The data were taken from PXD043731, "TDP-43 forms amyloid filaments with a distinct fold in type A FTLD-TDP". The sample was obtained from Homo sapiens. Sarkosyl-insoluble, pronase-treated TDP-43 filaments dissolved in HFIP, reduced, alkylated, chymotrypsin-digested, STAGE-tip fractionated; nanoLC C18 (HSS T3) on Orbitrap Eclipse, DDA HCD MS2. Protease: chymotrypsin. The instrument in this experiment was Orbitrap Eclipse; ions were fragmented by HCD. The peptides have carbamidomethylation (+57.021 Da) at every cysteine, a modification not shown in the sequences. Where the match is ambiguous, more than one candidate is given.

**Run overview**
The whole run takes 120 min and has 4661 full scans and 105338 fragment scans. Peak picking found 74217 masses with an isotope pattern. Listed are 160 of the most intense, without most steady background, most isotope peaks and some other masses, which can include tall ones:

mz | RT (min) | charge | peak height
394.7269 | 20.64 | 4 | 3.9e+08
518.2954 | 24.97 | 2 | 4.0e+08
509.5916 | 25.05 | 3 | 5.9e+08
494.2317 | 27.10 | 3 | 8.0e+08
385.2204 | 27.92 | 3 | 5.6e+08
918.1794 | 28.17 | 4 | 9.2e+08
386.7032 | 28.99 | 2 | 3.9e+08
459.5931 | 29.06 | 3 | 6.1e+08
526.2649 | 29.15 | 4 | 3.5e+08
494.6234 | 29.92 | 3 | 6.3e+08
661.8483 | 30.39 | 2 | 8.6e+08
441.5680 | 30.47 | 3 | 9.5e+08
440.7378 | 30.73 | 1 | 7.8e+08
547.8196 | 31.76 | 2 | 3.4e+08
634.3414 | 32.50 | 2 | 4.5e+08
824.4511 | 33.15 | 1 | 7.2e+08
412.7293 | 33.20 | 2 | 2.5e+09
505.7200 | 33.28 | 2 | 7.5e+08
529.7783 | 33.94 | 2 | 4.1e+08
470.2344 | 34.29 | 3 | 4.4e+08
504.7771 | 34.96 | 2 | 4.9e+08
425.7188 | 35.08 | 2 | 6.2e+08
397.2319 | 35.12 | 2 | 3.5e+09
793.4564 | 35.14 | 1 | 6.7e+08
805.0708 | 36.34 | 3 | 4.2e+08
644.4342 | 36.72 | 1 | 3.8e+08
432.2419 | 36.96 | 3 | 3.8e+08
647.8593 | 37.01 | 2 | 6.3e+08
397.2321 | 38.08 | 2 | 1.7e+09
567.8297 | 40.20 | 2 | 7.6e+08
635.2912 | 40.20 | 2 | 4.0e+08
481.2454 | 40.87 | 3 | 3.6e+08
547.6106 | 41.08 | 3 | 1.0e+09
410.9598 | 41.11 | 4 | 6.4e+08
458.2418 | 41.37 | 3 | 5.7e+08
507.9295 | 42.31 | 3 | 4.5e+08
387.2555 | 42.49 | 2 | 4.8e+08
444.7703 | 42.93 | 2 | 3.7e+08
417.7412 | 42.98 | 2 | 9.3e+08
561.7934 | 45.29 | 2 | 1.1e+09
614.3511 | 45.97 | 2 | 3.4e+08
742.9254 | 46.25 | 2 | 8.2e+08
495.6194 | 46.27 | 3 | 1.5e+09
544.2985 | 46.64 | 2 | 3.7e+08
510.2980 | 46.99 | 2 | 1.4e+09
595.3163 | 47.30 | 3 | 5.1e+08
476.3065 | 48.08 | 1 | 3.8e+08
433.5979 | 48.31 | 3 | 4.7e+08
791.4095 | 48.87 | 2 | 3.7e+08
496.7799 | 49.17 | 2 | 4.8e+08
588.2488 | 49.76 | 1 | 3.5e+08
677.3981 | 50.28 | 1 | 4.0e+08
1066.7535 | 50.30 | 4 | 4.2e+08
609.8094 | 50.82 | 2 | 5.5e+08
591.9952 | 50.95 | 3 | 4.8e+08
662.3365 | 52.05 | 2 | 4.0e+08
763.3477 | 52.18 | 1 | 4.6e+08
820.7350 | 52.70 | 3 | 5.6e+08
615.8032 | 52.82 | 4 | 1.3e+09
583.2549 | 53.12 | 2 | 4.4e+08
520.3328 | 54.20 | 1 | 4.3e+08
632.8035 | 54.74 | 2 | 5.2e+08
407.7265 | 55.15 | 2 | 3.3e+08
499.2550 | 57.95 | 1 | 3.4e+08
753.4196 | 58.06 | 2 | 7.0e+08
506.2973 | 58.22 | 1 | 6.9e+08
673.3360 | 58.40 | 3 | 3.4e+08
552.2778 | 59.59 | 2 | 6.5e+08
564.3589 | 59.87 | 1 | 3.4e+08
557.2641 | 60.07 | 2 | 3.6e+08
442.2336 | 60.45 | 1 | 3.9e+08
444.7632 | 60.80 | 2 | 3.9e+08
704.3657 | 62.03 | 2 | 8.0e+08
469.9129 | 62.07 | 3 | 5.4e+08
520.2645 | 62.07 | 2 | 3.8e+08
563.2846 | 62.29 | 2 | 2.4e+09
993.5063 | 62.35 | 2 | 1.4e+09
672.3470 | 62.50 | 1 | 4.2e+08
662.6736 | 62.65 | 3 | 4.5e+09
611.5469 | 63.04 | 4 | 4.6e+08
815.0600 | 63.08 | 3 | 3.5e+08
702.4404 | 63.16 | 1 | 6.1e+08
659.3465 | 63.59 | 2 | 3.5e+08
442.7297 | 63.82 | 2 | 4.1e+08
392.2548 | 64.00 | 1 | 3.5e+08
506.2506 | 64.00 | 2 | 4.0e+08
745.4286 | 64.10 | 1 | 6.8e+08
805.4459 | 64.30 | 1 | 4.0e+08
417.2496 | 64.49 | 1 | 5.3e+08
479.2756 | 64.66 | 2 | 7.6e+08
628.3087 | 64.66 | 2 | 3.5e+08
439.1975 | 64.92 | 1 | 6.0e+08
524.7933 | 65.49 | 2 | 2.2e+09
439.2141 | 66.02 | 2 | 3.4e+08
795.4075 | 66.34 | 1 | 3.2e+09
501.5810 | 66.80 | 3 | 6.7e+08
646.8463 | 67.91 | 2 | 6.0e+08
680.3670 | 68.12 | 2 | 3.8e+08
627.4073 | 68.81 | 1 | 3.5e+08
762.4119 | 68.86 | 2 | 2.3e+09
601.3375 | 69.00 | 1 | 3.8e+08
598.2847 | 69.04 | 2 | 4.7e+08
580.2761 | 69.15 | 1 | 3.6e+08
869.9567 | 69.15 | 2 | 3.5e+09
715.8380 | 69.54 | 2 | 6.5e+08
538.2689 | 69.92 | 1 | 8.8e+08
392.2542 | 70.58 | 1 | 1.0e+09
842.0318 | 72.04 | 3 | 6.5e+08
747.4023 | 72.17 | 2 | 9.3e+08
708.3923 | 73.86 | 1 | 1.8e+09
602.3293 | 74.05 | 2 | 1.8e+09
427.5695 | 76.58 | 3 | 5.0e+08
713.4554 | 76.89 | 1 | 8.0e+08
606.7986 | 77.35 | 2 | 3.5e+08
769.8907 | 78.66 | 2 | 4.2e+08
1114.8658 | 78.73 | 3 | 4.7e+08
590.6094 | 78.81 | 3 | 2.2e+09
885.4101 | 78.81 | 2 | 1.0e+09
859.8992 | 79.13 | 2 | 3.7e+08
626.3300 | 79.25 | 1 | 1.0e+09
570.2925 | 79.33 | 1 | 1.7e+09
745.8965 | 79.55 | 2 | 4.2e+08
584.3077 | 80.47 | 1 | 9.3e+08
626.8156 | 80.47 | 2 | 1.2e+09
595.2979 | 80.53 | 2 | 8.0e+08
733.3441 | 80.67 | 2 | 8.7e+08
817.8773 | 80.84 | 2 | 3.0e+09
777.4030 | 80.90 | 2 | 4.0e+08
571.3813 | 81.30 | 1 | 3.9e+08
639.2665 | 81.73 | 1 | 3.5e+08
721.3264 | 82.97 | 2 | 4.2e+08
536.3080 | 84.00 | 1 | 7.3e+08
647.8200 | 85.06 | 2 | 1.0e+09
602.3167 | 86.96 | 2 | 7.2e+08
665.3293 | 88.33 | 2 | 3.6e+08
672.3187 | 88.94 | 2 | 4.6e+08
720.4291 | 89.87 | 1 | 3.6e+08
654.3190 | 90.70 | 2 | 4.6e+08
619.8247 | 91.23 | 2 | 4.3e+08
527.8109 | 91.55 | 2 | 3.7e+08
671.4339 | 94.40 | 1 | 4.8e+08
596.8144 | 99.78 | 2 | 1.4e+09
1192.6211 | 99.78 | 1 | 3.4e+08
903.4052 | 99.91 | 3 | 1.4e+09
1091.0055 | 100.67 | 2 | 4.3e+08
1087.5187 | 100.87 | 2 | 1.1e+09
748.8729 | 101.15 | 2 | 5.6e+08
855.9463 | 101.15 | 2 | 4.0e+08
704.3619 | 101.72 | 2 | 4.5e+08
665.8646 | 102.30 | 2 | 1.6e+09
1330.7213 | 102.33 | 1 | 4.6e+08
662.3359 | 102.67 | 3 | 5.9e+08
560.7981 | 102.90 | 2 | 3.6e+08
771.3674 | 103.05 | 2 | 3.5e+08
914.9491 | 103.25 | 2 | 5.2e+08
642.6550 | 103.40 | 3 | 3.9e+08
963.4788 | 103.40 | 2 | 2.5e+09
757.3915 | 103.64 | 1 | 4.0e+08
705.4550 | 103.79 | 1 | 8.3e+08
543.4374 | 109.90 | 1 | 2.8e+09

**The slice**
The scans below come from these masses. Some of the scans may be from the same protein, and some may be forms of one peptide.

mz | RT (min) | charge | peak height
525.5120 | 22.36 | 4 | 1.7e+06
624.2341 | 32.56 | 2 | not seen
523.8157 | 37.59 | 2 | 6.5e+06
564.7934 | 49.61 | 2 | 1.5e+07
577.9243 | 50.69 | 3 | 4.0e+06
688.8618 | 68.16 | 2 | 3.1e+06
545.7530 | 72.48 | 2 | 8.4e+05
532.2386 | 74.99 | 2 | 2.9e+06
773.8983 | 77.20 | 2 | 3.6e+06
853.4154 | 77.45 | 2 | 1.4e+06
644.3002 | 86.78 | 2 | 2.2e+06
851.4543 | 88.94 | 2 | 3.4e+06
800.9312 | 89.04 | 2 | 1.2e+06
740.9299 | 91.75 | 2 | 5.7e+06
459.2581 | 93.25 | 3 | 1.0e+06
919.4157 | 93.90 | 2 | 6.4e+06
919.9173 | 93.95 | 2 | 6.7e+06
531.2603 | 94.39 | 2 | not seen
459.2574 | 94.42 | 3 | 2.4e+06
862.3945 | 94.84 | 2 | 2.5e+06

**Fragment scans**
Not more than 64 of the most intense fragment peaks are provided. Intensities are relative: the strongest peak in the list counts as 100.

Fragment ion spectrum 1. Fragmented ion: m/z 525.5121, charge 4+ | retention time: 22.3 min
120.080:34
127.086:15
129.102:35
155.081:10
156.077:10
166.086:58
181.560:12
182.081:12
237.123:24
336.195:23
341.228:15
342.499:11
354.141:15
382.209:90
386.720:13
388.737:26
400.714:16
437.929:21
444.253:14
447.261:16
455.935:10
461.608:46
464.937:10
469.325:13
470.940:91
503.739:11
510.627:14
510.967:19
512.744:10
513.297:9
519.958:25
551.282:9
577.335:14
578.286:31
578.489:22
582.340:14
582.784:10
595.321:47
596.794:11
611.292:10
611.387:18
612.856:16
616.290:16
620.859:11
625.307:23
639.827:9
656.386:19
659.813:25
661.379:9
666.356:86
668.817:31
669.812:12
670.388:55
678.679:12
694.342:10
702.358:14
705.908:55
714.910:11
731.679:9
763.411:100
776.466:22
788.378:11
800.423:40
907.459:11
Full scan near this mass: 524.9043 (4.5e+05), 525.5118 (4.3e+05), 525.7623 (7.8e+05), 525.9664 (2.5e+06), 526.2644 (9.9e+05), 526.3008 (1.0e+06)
Matched peaks:
182.081  y(1) +Y
595.321  y(5)
666.356  y(6) +A
763.411  y(7) +P
382.209  y(7)++
907.459  y(9) +GS
354.141  b(3) +HTD
512.744  b(9)++
596.794  b(11)++ +PA
668.817  b(13)++ +GS
503.739  b(9)-H2O++
616.290  b(12)-H2O++
659.813  b(13)-H2O++
582.340  int PAGRSI
Interpretation: HTDSRKDSPPAGSPAGRSIY
Confidence: 90%
Source protein: E3 ubiquitin-protein ligase parkin (PRKN, O60260)

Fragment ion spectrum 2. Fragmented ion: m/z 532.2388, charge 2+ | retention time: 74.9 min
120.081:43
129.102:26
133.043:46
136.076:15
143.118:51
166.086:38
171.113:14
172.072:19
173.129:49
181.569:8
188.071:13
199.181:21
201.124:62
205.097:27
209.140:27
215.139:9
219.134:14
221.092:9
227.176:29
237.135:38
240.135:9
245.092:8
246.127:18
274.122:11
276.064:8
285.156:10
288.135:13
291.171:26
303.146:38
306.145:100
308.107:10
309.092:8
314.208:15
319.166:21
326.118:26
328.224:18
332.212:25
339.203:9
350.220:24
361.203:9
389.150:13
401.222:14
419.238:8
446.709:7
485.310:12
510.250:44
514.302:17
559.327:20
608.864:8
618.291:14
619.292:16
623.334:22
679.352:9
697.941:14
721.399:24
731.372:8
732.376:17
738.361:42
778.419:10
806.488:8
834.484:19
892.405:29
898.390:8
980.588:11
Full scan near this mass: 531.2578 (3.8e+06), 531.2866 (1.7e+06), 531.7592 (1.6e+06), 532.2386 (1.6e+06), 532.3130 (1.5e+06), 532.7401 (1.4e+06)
Matched peaks:
166.086  y(1) +F
326.118  y(2) +C
237.135  b(2) +HV
350.220  b(3) +I
510.250  b(4) +C
623.334  b(5) +L
738.361  b(6) +D
898.390  b(7) +C
308.107  y(2)-H2O
332.212  b(3)-H2O
209.140  a(2)
389.150  int CLD
120.081  F immonium
133.043  C(cam) immonium
Interpretation: HVICLDCF
Confidence: 99%
Source protein: E3 ubiquitin-protein ligase parkin (PRKN, O60260)

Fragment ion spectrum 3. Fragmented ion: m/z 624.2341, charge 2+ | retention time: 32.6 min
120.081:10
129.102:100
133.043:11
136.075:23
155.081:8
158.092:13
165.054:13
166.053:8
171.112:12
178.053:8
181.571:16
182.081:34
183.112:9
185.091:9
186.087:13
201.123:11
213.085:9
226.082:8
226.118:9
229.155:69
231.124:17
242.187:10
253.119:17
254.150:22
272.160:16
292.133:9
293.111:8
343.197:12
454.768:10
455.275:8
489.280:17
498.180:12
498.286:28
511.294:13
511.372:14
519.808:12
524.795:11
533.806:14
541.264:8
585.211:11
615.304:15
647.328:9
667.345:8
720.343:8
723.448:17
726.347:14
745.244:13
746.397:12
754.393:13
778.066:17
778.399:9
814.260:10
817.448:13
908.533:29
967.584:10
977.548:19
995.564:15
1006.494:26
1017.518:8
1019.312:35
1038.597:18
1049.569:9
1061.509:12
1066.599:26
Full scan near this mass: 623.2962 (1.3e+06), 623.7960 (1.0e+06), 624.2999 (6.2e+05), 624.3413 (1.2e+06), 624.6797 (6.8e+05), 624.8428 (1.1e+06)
Matched peaks:
229.155  y(2) +PL
343.197  y(3) +N
498.180  b(5)
585.211  b(6) +S
293.111  b(6)++
745.244  b(7) +C
1019.312  b(9) +CN
133.043  C(cam) immonium
Interpretation: HGMGDSCCNPL
Confidence: 99%
Source protein: Palmitoyl-protein thioesterase 1 (PPT1, P50897)
Probably mixed in: IKLRPDANSAY, charge 2, m/z 624.34; its peaks: y(1) 182.081, b(2) 242.187, y(2) 253.119, b(4) 511.372, b(8) 908.533, b(9) 995.564, y(9) 1006.494, b(10) 1066.599

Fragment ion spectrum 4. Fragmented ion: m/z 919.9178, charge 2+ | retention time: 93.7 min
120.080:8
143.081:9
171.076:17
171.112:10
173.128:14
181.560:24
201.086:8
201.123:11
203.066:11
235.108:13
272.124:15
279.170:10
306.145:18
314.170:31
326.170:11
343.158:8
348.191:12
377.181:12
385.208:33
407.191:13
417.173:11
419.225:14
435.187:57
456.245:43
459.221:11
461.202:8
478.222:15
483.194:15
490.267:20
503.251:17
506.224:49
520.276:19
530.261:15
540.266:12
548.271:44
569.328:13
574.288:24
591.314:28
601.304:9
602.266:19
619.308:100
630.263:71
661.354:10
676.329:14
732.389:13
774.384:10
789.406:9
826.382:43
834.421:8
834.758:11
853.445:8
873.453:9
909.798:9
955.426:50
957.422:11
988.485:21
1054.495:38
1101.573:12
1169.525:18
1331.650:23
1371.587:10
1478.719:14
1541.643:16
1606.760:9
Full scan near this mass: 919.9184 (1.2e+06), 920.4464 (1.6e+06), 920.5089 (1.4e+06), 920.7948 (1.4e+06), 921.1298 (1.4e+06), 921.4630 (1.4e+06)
Matched peaks:
279.170  y(2) +IF
483.194  b(5)
630.263  b(6) +F
826.382  b(8) +PV
955.426  b(9) +E
478.222  b(9)++
1054.495  b(10) +V
1169.525  b(11) +D
1371.587  b(13) +SD
348.191  y(3)-H2O
1541.643  b(15)-H2O
602.266  a(6)
326.170  int PVE
540.266  int PVEVD
120.080  F immonium
Interpretation: NSSHGFPVEVDSDTSIF via the M+1 peak
Confidence: 99%
Source protein: E3 ubiquitin-protein ligase parkin (PRKN, O60260)

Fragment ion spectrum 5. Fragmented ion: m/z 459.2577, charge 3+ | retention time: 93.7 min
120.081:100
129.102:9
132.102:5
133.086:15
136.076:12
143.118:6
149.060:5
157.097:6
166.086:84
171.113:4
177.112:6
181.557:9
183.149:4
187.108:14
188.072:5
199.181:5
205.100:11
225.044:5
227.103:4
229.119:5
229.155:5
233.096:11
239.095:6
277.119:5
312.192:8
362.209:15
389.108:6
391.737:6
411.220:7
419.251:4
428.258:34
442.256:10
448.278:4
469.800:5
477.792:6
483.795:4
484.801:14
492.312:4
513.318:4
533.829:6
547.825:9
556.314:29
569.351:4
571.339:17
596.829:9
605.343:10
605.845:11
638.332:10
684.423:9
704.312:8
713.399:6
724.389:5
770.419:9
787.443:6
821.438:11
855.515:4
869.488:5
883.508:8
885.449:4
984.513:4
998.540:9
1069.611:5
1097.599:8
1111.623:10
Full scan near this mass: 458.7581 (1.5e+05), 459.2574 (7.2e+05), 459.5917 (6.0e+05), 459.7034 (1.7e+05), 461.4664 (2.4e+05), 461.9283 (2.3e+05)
Matched peaks:
166.086  y(1) +F
513.318  b(4)
713.399  b(6) +AE
770.419  b(7) +G
883.508  b(8) +I
442.256  b(8)++
1111.623  b(10) +LD
556.314  b(10)++
605.845  b(11)++ +V
855.515  a(8)
143.118  int GI-CO
171.113  int GI
229.119  int LD
120.081  F immonium
Interpretation: ERVKAEGILDVF
Confidence: 70%
Alternative assignments: ERVKAEGLLDVF (prob. 25%)
Source protein: Receptor-type tyrosine-protein phosphatase alpha (PTPRA, P18433) (or a close relative)

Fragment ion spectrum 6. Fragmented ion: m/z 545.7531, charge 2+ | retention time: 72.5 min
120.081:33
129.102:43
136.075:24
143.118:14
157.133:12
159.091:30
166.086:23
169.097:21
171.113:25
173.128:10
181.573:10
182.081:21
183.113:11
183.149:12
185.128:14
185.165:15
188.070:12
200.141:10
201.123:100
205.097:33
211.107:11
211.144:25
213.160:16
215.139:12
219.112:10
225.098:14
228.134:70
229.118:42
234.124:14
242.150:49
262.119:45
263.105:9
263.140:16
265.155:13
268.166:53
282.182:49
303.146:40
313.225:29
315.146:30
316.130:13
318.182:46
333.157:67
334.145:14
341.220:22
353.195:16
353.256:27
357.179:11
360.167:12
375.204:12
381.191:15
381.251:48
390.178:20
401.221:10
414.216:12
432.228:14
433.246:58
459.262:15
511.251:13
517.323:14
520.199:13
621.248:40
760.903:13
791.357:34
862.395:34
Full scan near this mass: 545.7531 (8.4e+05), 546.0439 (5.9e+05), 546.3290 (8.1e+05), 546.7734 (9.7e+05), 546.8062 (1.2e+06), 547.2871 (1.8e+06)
Matched peaks:
166.086  y(1) +F
303.146  y(2) +H
360.167  y(3) +G
520.199  y(4) +C
621.248  y(5) +T
791.357  y(7) +GI
862.395  y(8) +A
229.118  b(2) +DL
357.179  b(4) +AG
211.107  b(2)-H2O
201.123  a(2)
242.150  int LAG
120.081  F immonium
Interpretation: DLAGITCGHF
Confidence: 99%
Source protein: Vacuole membrane protein 1 (VMP1, Q96GC9)

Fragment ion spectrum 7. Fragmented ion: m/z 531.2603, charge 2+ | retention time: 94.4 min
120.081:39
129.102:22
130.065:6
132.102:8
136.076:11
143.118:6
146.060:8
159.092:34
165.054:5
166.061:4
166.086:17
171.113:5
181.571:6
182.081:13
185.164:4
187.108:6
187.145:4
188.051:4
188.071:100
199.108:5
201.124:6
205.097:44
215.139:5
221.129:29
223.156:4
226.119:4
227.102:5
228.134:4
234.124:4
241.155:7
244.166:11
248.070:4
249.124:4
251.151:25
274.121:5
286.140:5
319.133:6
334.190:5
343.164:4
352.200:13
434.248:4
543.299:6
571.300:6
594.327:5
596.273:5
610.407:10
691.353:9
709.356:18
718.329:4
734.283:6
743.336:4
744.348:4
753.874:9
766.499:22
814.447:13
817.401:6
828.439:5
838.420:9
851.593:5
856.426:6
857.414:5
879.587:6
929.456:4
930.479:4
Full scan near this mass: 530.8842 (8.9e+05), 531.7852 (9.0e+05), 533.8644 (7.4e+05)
Matched peaks:
205.097  y(1) +W
251.151  b(2) +LH
352.200  b(3) +T
594.327  b(5) +IE
709.356  b(6) +D
856.426  b(7) +F
334.190  b(3)-H2O
691.353  b(6)-H2O
838.420  b(7)-H2O
223.156  a(2)
120.081  F immonium
159.092  W immonium
Interpretation: LHTIEDFW via the M+1 peak
Confidence: 99%
Source protein: Receptor-type tyrosine-protein phosphatase alpha (PTPRA, P18433)

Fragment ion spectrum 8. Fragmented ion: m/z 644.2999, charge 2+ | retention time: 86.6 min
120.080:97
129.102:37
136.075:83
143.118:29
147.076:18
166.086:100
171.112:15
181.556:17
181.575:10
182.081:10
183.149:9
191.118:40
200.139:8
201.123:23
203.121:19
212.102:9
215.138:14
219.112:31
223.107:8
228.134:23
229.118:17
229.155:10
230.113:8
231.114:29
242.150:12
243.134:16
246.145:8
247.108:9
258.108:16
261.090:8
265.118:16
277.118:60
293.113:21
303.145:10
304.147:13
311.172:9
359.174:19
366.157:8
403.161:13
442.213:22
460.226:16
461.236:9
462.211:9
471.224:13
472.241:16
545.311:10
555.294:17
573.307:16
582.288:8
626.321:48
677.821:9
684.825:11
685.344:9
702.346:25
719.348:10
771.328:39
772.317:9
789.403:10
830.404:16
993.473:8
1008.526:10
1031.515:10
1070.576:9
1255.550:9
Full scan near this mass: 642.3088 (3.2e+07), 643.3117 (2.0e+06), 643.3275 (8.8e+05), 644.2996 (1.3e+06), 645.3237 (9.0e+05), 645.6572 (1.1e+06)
Matched peaks:
166.086  y(1) +F
231.114  b(2) +MV
359.174  b(3) +Q
460.226  b(4) +T
573.307  b(5) +L
702.346  b(6) +E
830.404  b(7) +Q
993.473  b(8) +Y
277.118  y(2)-H2O
442.213  b(4)-H2O
555.294  b(5)-H2O
203.121  a(2)
545.311  a(5)
200.139  int VQ-CO
212.102  int QT-H2O
215.138  int TL
228.134  int VQ
230.113  int QT
243.134  int LE
258.108  int EQ
265.118  int YE-CO
293.113  int YE
472.241  int QTLE
120.080  F immonium
136.075  Y immonium
Interpretation: MVQTLEQYEF
Confidence: 99%
Source protein: Receptor-type tyrosine-protein phosphatase alpha (PTPRA, P18433) (or a close relative)

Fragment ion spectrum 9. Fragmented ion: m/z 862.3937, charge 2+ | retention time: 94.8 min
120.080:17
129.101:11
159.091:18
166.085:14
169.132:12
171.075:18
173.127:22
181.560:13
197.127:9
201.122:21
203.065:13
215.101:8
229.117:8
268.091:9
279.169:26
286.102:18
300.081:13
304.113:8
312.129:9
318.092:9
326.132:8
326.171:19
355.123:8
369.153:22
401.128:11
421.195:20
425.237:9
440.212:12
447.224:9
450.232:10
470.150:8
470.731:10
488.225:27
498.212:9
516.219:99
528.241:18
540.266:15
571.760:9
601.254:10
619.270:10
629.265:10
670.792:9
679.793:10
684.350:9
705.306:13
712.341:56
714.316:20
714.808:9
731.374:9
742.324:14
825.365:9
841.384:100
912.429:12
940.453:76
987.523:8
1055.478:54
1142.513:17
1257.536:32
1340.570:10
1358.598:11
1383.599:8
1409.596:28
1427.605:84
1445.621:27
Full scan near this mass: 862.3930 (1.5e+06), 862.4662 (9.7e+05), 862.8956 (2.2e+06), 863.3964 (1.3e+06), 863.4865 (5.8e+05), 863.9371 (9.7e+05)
Matched peaks:
166.085  y(1) +F
279.169  y(2) +I
312.129  b(3) +SSH
369.153  b(4) +G
516.219  b(5) +F
712.341  b(7) +PV
841.384  b(8) +E
421.195  b(8)++
940.453  b(9) +V
470.731  b(9)++
1055.478  b(10) +D
528.241  b(10)++
1142.513  b(11) +S
571.760  b(11)++
1257.536  b(12) +D
629.265  b(12)++
1358.598  b(13) +T
679.793  b(13)++
1445.621  b(14) +S
498.212  b(5)-H2O
1340.570  b(13)-H2O
670.792  b(13)-H2O++
1427.605  b(14)-H2O
714.316  b(14)-H2O++
488.225  a(5)
684.350  a(7)
169.132  int PV-CO
173.127  int SI-CO
197.127  int PV
201.122  int SI
203.065  int DS
215.101  int VD
229.117  int VE
286.102  int SDT-H2O
300.081  int DSD-H2O
304.113  int SDT
318.092  int DSD
326.171  int PVE
425.237  int PVEV
540.266  int PVEVD
120.080  F immonium
Interpretation: SSHGFPVEVDSDTSIF
Confidence: 99%
Source protein: E3 ubiquitin-protein ligase parkin (PRKN, O60260)

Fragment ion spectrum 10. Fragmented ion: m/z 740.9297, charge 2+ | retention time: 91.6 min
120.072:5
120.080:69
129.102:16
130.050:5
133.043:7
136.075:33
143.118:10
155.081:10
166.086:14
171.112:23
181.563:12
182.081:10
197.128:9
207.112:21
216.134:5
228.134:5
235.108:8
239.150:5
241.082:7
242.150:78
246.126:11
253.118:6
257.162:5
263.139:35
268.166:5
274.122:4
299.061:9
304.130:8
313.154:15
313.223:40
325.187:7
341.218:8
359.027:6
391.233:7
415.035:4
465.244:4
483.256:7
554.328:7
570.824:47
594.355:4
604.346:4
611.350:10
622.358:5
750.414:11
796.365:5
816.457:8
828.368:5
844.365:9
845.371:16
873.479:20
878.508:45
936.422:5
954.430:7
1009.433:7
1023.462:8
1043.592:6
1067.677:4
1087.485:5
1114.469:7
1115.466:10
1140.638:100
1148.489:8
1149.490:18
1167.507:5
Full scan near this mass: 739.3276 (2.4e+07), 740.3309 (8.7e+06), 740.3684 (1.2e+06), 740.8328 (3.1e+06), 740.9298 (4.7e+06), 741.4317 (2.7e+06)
Matched peaks:
166.086  y(1) +F
263.139  y(2) +P
391.233  y(3) +K
816.457  y(7)
873.479  y(8) +G
1043.592  y(10) +GI
1140.638  y(11) +P
570.824  y(11)++
171.112  b(2) +IG
242.150  b(3) +A
341.218  b(4) +V
611.350  y(12)-H2O++
143.118  a(2)
313.223  a(4)
155.081  int PG
197.128  int VP
228.134  int GAV
257.162  int QK
268.166  int AVP
325.187  int GAVP
554.328  int PSLQK
120.080  F immonium
Interpretation: IGAVPGIGPSLQKPF
Confidence: 99%
Source protein: Vacuole membrane protein 1 (VMP1, Q96GC9)

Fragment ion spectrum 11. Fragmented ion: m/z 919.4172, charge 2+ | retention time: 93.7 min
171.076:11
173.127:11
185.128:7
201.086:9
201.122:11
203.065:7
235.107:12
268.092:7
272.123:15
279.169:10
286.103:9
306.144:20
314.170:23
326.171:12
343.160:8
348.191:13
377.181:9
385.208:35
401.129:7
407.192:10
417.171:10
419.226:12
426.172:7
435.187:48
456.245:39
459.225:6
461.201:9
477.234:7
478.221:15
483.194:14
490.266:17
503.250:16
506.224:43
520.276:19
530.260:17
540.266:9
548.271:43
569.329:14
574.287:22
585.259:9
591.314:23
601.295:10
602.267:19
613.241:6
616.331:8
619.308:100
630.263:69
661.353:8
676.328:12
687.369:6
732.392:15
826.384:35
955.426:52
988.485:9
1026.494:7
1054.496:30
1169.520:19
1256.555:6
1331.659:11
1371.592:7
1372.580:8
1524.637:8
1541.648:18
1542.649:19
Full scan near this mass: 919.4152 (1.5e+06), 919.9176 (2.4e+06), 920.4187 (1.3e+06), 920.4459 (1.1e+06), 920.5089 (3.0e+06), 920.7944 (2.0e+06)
Relative to scan 9, this peptide measures about 114.05 Da heavier. Shared peaks include scan 9's y(2). Shifted by that mass: scan 9's b(3) to 426.172 (b(4) here), b(4) to 483.194 (b(5) here), b(5) to 630.263 (b(6) here), b(7) to 826.384 (b(8) here), b(8) to 955.426 (b(9) here).
Matched peaks:
279.169  y(2) +IF
426.172  b(4)
483.194  b(5) +G
630.263  b(6) +F
826.384  b(8) +PV
955.426  b(9) +E
478.221  b(9)++
1054.496  b(10) +V
1169.520  b(11) +D
585.259  b(11)++
1256.555  b(12) +S
1371.592  b(13) +D
348.191  y(3)-H2O
613.241  b(6)-NH3
1541.648  b(15)-H2O
602.267  a(6)
1026.494  a(10)
326.171  int PVE
540.266  int PVEVD
1542.649  b(15)-H2O 13C
Interpretation: NSSHGFPVEVDSDTSIF
Confidence: 99%
Source protein: E3 ubiquitin-protein ligase parkin (PRKN, O60260)

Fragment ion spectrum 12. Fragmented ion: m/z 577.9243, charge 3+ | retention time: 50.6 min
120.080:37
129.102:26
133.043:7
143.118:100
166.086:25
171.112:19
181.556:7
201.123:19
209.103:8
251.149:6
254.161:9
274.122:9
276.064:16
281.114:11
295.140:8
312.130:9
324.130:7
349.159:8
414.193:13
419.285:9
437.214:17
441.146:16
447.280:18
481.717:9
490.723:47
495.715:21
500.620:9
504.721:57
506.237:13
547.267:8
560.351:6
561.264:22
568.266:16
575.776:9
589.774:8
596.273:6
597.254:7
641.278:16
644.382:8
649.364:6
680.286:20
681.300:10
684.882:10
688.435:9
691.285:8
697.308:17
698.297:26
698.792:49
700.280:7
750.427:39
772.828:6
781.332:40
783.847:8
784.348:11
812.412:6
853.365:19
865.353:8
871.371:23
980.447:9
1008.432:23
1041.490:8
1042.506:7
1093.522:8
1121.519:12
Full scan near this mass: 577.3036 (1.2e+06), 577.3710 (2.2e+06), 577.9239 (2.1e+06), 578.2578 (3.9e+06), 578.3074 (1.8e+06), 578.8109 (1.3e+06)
Matched peaks:
166.086  y(1) +F
281.114  y(2) +D
441.146  y(3) +C
691.285  y(5) +HI
865.353  y(7) +SS
781.332  y(13)++
171.112  b(2) +GL
1041.490  b(10)
589.774  b(11)++ +H
783.847  b(14)++ +ICD
772.828  y(13)-NH3++
143.118  a(2)
312.130  int SSH
414.193  int PRC
568.266  int PRCPG
697.308  int PRCPGE
120.080  F immonium
133.043  C(cam) immonium
784.348  b(14)++ 13C
Interpretation: GLPRCPGESSHICDF
Confidence: 99%
Source protein: Palmitoyl-protein thioesterase 1 (PPT1, P50897)

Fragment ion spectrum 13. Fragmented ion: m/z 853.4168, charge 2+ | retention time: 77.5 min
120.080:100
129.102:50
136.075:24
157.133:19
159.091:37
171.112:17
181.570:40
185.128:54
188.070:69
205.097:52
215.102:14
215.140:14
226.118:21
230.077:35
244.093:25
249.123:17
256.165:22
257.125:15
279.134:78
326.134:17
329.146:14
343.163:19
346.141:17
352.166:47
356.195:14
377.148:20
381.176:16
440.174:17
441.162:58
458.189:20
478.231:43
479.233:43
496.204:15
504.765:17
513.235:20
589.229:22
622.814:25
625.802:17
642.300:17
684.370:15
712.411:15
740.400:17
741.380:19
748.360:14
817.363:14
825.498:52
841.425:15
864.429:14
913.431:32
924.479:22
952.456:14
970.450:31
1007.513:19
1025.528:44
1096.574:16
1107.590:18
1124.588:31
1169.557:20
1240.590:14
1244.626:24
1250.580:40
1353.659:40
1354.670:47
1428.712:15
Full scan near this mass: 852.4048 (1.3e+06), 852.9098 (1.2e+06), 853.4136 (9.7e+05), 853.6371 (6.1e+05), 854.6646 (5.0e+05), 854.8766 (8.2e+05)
Matched peaks:
205.097  y(1) +W
352.166  y(2) +F
185.128  b(2) +IA
256.165  b(3) +A
924.479  b(9)
1025.528  b(10) +T
1124.588  b(11) +V
1353.659  b(13) +ND
1007.513  b(10)-H2O
157.133  a(2)
257.125  int AQG
329.146  int VND
377.148  int NDF
120.080  F immonium
159.091  W immonium
1354.670  b(13) 13C
Interpretation: IAAQGPKEETVNDFW via the M+1 peak
Confidence: 99%
Source protein: Receptor-type tyrosine-protein phosphatase alpha (PTPRA, P18433)

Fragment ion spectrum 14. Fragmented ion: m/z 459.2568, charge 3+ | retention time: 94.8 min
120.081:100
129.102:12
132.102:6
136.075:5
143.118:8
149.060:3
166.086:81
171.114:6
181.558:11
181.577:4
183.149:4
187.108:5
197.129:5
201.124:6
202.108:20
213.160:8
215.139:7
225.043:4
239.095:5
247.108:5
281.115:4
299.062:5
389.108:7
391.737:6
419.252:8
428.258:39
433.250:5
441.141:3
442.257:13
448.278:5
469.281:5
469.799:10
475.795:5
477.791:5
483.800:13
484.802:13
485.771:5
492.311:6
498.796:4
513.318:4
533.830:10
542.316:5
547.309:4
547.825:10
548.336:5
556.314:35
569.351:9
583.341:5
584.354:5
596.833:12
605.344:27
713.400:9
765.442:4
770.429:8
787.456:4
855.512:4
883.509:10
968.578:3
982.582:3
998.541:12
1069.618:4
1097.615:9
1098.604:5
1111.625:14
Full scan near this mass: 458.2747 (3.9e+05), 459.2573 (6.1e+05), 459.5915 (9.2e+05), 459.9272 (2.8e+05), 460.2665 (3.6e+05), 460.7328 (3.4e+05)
Matched peaks:
166.086  y(1) +F
513.318  b(4)
584.354  b(5) +A
713.400  b(6) +E
770.429  b(7) +G
883.509  b(8) +L
442.257  b(8)++
498.796  b(9)++ +L
1111.625  b(10) +D
556.314  b(10)++
433.250  b(8)-H2O++
547.309  b(10)-H2O++
596.833  b(11)-H2O++
855.512  a(8)
143.118  int GL-CO
171.114  int GL
120.081  F immonium
Interpretation: ERVKAEGLLDVF
Confidence: 90%
Alternative assignments: ERVKAEGILDVF (prob. 10%)
Source protein: Receptor-type tyrosine-protein phosphatase alpha (PTPRA, P18433) (or a close relative)

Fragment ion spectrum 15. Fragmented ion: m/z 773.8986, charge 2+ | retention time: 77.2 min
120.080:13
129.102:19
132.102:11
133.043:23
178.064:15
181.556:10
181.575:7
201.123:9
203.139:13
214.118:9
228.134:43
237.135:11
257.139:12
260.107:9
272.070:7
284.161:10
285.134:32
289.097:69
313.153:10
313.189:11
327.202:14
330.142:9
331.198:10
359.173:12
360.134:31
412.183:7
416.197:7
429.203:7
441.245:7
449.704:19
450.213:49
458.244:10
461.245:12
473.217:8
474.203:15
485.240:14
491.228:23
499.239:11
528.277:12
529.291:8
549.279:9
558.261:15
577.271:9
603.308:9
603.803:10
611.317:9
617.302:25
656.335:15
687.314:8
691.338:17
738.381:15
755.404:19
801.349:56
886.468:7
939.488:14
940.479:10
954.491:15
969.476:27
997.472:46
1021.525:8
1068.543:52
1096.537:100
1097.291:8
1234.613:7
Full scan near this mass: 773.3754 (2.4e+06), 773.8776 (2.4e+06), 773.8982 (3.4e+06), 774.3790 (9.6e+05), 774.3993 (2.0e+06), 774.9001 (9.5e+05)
Matched peaks:
132.102  y(1) +L
203.139  y(2) +A
331.198  y(3) +Q
491.228  y(4) +C
691.338  y(6) +TV
228.134  b(2) +LN
327.202  b(3) +V
441.245  b(4) +N
528.277  b(5) +S
656.335  b(6) +Q
755.404  b(7) +V
313.189  y(3)-H2O
473.217  y(4)-H2O
474.203  y(4)-NH3
738.381  b(7)-NH3
939.488  b(9)-H2O
940.479  b(9)-NH3
330.142  int NSQ
360.134  int CQA
133.043  C(cam) immonium
Interpretation: LNVNSQVTTVCQAL
Confidence: 99%
Source protein: Palmitoyl-protein thioesterase 1 (PPT1, P50897)

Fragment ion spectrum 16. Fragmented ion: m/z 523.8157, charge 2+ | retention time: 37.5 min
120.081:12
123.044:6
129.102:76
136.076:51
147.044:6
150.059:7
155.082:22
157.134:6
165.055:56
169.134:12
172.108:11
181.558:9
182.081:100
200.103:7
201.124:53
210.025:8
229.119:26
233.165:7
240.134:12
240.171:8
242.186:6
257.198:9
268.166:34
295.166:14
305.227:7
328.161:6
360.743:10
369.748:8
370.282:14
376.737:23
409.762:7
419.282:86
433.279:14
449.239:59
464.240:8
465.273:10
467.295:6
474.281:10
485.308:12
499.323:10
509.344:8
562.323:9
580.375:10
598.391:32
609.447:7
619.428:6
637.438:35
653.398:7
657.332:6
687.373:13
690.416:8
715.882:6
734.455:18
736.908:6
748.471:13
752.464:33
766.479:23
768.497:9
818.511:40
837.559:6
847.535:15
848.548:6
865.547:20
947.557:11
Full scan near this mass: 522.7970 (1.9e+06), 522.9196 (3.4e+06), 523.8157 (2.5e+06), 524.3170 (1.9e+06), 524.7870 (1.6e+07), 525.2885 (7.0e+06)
Matched peaks:
182.081  y(1) +Y
295.166  y(2) +I
449.239  y(4) +PG
562.323  y(5) +I
690.416  y(6) +K
818.511  y(7) +K
409.762  y(7)++
947.557  y(8) +E
474.281  y(8)++
229.119  b(2) +VE
485.308  b(4) +KK
598.391  b(5) +I
752.464  b(7) +PG
376.737  b(7)++
865.547  b(8) +I
433.279  b(8)++
465.273  y(8)-H2O++
467.295  b(4)-H2O
580.375  b(5)-H2O
734.455  b(7)-H2O
847.535  b(8)-H2O
201.124  a(2)
837.559  a(8)
155.082  int PG
242.186  int KI
257.198  int KK
268.166  int IPG
370.282  int KKI
499.323  int EKKI
136.076  Y immonium
Interpretation: VEKKIPGIY
Confidence: 99%
Source protein: Palmitoyl-protein thioesterase 1 (PPT1, P50897)

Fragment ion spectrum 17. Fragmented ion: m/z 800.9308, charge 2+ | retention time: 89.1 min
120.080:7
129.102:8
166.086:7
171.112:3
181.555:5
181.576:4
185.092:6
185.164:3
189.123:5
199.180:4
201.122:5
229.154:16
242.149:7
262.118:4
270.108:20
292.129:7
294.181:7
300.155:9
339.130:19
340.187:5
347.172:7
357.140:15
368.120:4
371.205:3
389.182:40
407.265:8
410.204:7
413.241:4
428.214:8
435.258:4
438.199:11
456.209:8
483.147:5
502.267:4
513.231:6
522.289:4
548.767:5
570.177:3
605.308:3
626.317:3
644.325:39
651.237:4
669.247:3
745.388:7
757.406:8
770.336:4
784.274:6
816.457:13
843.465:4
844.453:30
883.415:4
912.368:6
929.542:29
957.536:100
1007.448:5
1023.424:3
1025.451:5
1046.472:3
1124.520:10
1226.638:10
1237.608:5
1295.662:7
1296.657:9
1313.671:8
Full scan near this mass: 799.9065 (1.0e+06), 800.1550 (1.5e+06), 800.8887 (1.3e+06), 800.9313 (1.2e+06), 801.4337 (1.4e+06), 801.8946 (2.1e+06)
Matched peaks:
189.123  y(2) +GL
644.325  y(7)
757.406  y(8) +L
371.205  b(3) +RVD
745.388  b(7)
844.453  b(8) +V
957.536  b(9) +L
1226.638  b(12) +PGD
1313.671  b(13) +S
171.112  y(2)-H2O
626.317  y(7)-H2O
605.308  b(12)-NH3++
1295.662  b(13)-H2O
816.457  a(8)
929.542  a(9)
270.108  int PGD
357.140  int PGDS
456.209  int PGDSV
513.231  int PGDSVG
1296.657  b(13)-H2O 13C
Interpretation: RVDLSSSVLPGDSVGL
Confidence: 90%
Source protein: E3 ubiquitin-protein ligase parkin (PRKN, O60260)

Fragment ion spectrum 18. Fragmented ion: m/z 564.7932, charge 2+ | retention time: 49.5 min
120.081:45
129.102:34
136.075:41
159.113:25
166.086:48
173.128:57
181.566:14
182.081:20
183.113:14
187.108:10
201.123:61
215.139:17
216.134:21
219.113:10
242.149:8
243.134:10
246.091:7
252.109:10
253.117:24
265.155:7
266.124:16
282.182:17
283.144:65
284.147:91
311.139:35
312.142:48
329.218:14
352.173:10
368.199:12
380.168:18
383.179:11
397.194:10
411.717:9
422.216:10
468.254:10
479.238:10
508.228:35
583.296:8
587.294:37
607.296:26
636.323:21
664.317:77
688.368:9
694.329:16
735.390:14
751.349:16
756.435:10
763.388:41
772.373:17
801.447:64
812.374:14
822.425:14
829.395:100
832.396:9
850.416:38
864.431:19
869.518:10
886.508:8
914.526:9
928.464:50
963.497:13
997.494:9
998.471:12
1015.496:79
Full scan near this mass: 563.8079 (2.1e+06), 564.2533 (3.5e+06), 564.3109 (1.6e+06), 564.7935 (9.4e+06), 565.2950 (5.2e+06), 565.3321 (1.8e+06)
Matched peaks:
166.086  y(1) +F
265.155  y(2) +V
587.294  y(5) +HQG
772.373  y(7) +GQ
829.395  y(8) +G
928.464  y(9) +V
1015.496  y(10) +S
201.123  b(2) +IS
864.431  b(9)
963.497  b(10) +V
812.374  y(8)-NH3
997.494  y(10)-H2O
998.471  y(10)-NH3
183.113  b(2)-H2O
282.182  b(3)-H2O
173.128  a(2)
380.168  int GGQH
422.216  int HQGV
120.081  F immonium
Interpretation: ISVGGQHQGVF
Confidence: 99%
Source protein: Palmitoyl-protein thioesterase 1 (PPT1, P50897)

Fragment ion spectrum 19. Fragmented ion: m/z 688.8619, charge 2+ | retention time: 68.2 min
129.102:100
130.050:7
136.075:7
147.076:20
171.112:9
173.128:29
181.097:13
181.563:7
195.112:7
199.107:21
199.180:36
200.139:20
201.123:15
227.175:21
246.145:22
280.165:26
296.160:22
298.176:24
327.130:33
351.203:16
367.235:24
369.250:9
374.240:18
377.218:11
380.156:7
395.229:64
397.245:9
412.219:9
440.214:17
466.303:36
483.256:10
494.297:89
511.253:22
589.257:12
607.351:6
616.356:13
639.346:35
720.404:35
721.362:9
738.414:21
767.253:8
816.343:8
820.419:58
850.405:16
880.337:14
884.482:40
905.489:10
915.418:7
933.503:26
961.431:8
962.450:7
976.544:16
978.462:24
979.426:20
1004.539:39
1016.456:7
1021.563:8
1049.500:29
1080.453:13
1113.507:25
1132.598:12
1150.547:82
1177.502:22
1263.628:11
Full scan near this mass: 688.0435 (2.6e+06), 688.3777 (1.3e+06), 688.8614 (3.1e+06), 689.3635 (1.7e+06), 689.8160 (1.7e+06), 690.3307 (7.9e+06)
Matched peaks:
246.145  y(3) +GGL
721.362  y(7)
850.405  y(8) +E
978.462  y(9) +Q
1049.500  y(10) +A
1150.547  y(11) +T
1263.628  y(12) +L
227.175  b(2) +IL
171.112  y(2)-H2O
961.431  y(9)-NH3
199.180  a(2)
Interpretation: ILTAQERDGFGGL
Confidence: 99%
Source protein: Far upstream element-binding protein 3 (FUBP3, Q96I24)

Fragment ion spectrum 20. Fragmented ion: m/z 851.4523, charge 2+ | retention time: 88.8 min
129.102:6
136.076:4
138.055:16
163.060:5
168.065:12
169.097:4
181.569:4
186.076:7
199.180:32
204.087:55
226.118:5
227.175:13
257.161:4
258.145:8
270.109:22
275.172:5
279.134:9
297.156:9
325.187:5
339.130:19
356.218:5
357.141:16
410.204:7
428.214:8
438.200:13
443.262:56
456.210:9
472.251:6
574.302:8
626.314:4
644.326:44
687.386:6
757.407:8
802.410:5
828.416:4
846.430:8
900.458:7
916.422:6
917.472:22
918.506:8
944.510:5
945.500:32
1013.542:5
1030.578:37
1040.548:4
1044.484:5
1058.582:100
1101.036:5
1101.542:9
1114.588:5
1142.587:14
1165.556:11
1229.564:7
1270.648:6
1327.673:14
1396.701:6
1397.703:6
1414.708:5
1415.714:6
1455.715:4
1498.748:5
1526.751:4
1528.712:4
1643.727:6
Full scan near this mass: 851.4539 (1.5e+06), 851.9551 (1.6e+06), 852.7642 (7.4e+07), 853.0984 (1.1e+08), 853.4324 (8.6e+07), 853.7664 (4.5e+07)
Against scan 17, this peptide measures about 101.04 Da heavier. The peaks in common include scan 17's y(7) and y(8). Moved by the same mass: scan 17's b(3) to 472.251 (b(4) here), b(7) to 846.430 (b(8) here), b(8) to 945.500 (b(9) here), b(9) to 1058.582 (b(10) here), b(12) to 1327.673 (b(13) here).
Matched peaks:
644.326  y(7)
757.407  y(8) +L
472.251  b(4)
846.430  b(8)
945.500  b(9) +V
1058.582  b(10) +L
1327.673  b(13) +PGD
1414.708  b(14) +S
626.314  y(7)-H2O
828.416  b(8)-H2O
1396.701  b(14)-H2O
270.109  int PGD
357.141  int PGDS
456.210  int PGDSV
1397.703  b(14)-H2O 13C
1415.714  b(14) 13C
Interpretation: TRVDLSSSVLPGDSVGL
Confidence: 90%
Source protein: E3 ubiquitin-protein ligase parkin (PRKN, O60260)

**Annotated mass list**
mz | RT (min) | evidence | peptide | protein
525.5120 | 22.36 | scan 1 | HTDSRKDSPPAGSPAGRSIY | PRKN
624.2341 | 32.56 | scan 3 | HGMGDSCCNPL | PPT1
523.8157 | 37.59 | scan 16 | VEKKIPGIY | PPT1
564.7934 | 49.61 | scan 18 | ISVGGQHQGVF | PPT1
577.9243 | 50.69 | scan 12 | GLPRCPGESSHICDF | PPT1
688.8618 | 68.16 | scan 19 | ILTAQERDGFGGL | FUBP3
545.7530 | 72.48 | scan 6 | DLAGITCGHF | VMP1
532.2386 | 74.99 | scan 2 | HVICLDCF | PRKN
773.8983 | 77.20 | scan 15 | LNVNSQVTTVCQAL | PPT1
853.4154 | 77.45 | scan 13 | IAAQGPKEETVNDFW via the M+1 peak | PTPRA
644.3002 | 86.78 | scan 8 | MVQTLEQYEF | PTPRA (or a close relative)
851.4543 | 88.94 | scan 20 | TRVDLSSSVLPGDSVGL | PRKN
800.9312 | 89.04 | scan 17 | RVDLSSSVLPGDSVGL | PRKN
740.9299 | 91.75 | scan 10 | IGAVPGIGPSLQKPF | VMP1
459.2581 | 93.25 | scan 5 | ERVKAEGILDVF (I or L uncertain) | PTPRA (or a close relative)
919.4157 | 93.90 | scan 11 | NSSHGFPVEVDSDTSIF | PRKN
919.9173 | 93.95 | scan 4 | NSSHGFPVEVDSDTSIF via the M+1 peak | PRKN
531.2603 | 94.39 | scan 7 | LHTIEDFW via the M+1 peak | PTPRA
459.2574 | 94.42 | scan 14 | ERVKAEGLLDVF | PTPRA (or a close relative)
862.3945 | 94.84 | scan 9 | SSHGFPVEVDSDTSIF | PRKN

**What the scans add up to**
- Scans 1, 2, 4, 9, 11, 17 and 20: 6 peptides of E3 ubiquitin-protein ligase parkin (PRKN, O60260). These scans cover residues 8-24, 103-119, 124-143 and 257-264 of its 465 residues.
- Scans 3, 12, 15, 16 and 18: 5 peptides of Palmitoyl-protein thioesterase 1 (PPT1, P50897). These scans cover residues 39-49, 58-66, 86-99 and 137-162 of its 306 residues.
- Scans 5, 7, 8, 13 and 14: 5 peptides of Receptor-type tyrosine-protein phosphatase alpha (PTPRA, P18433). These scans cover residues 311-325, 611-618, 750-761 and 774-783 of its 802 residues. 3 of the peptides could also come from a close relative.
- Scans 6 and 10: 2 peptides of Vacuole membrane protein 1 (VMP1, Q96GC9). These scans cover residues 272-281 and 324-338 of its 406 residues.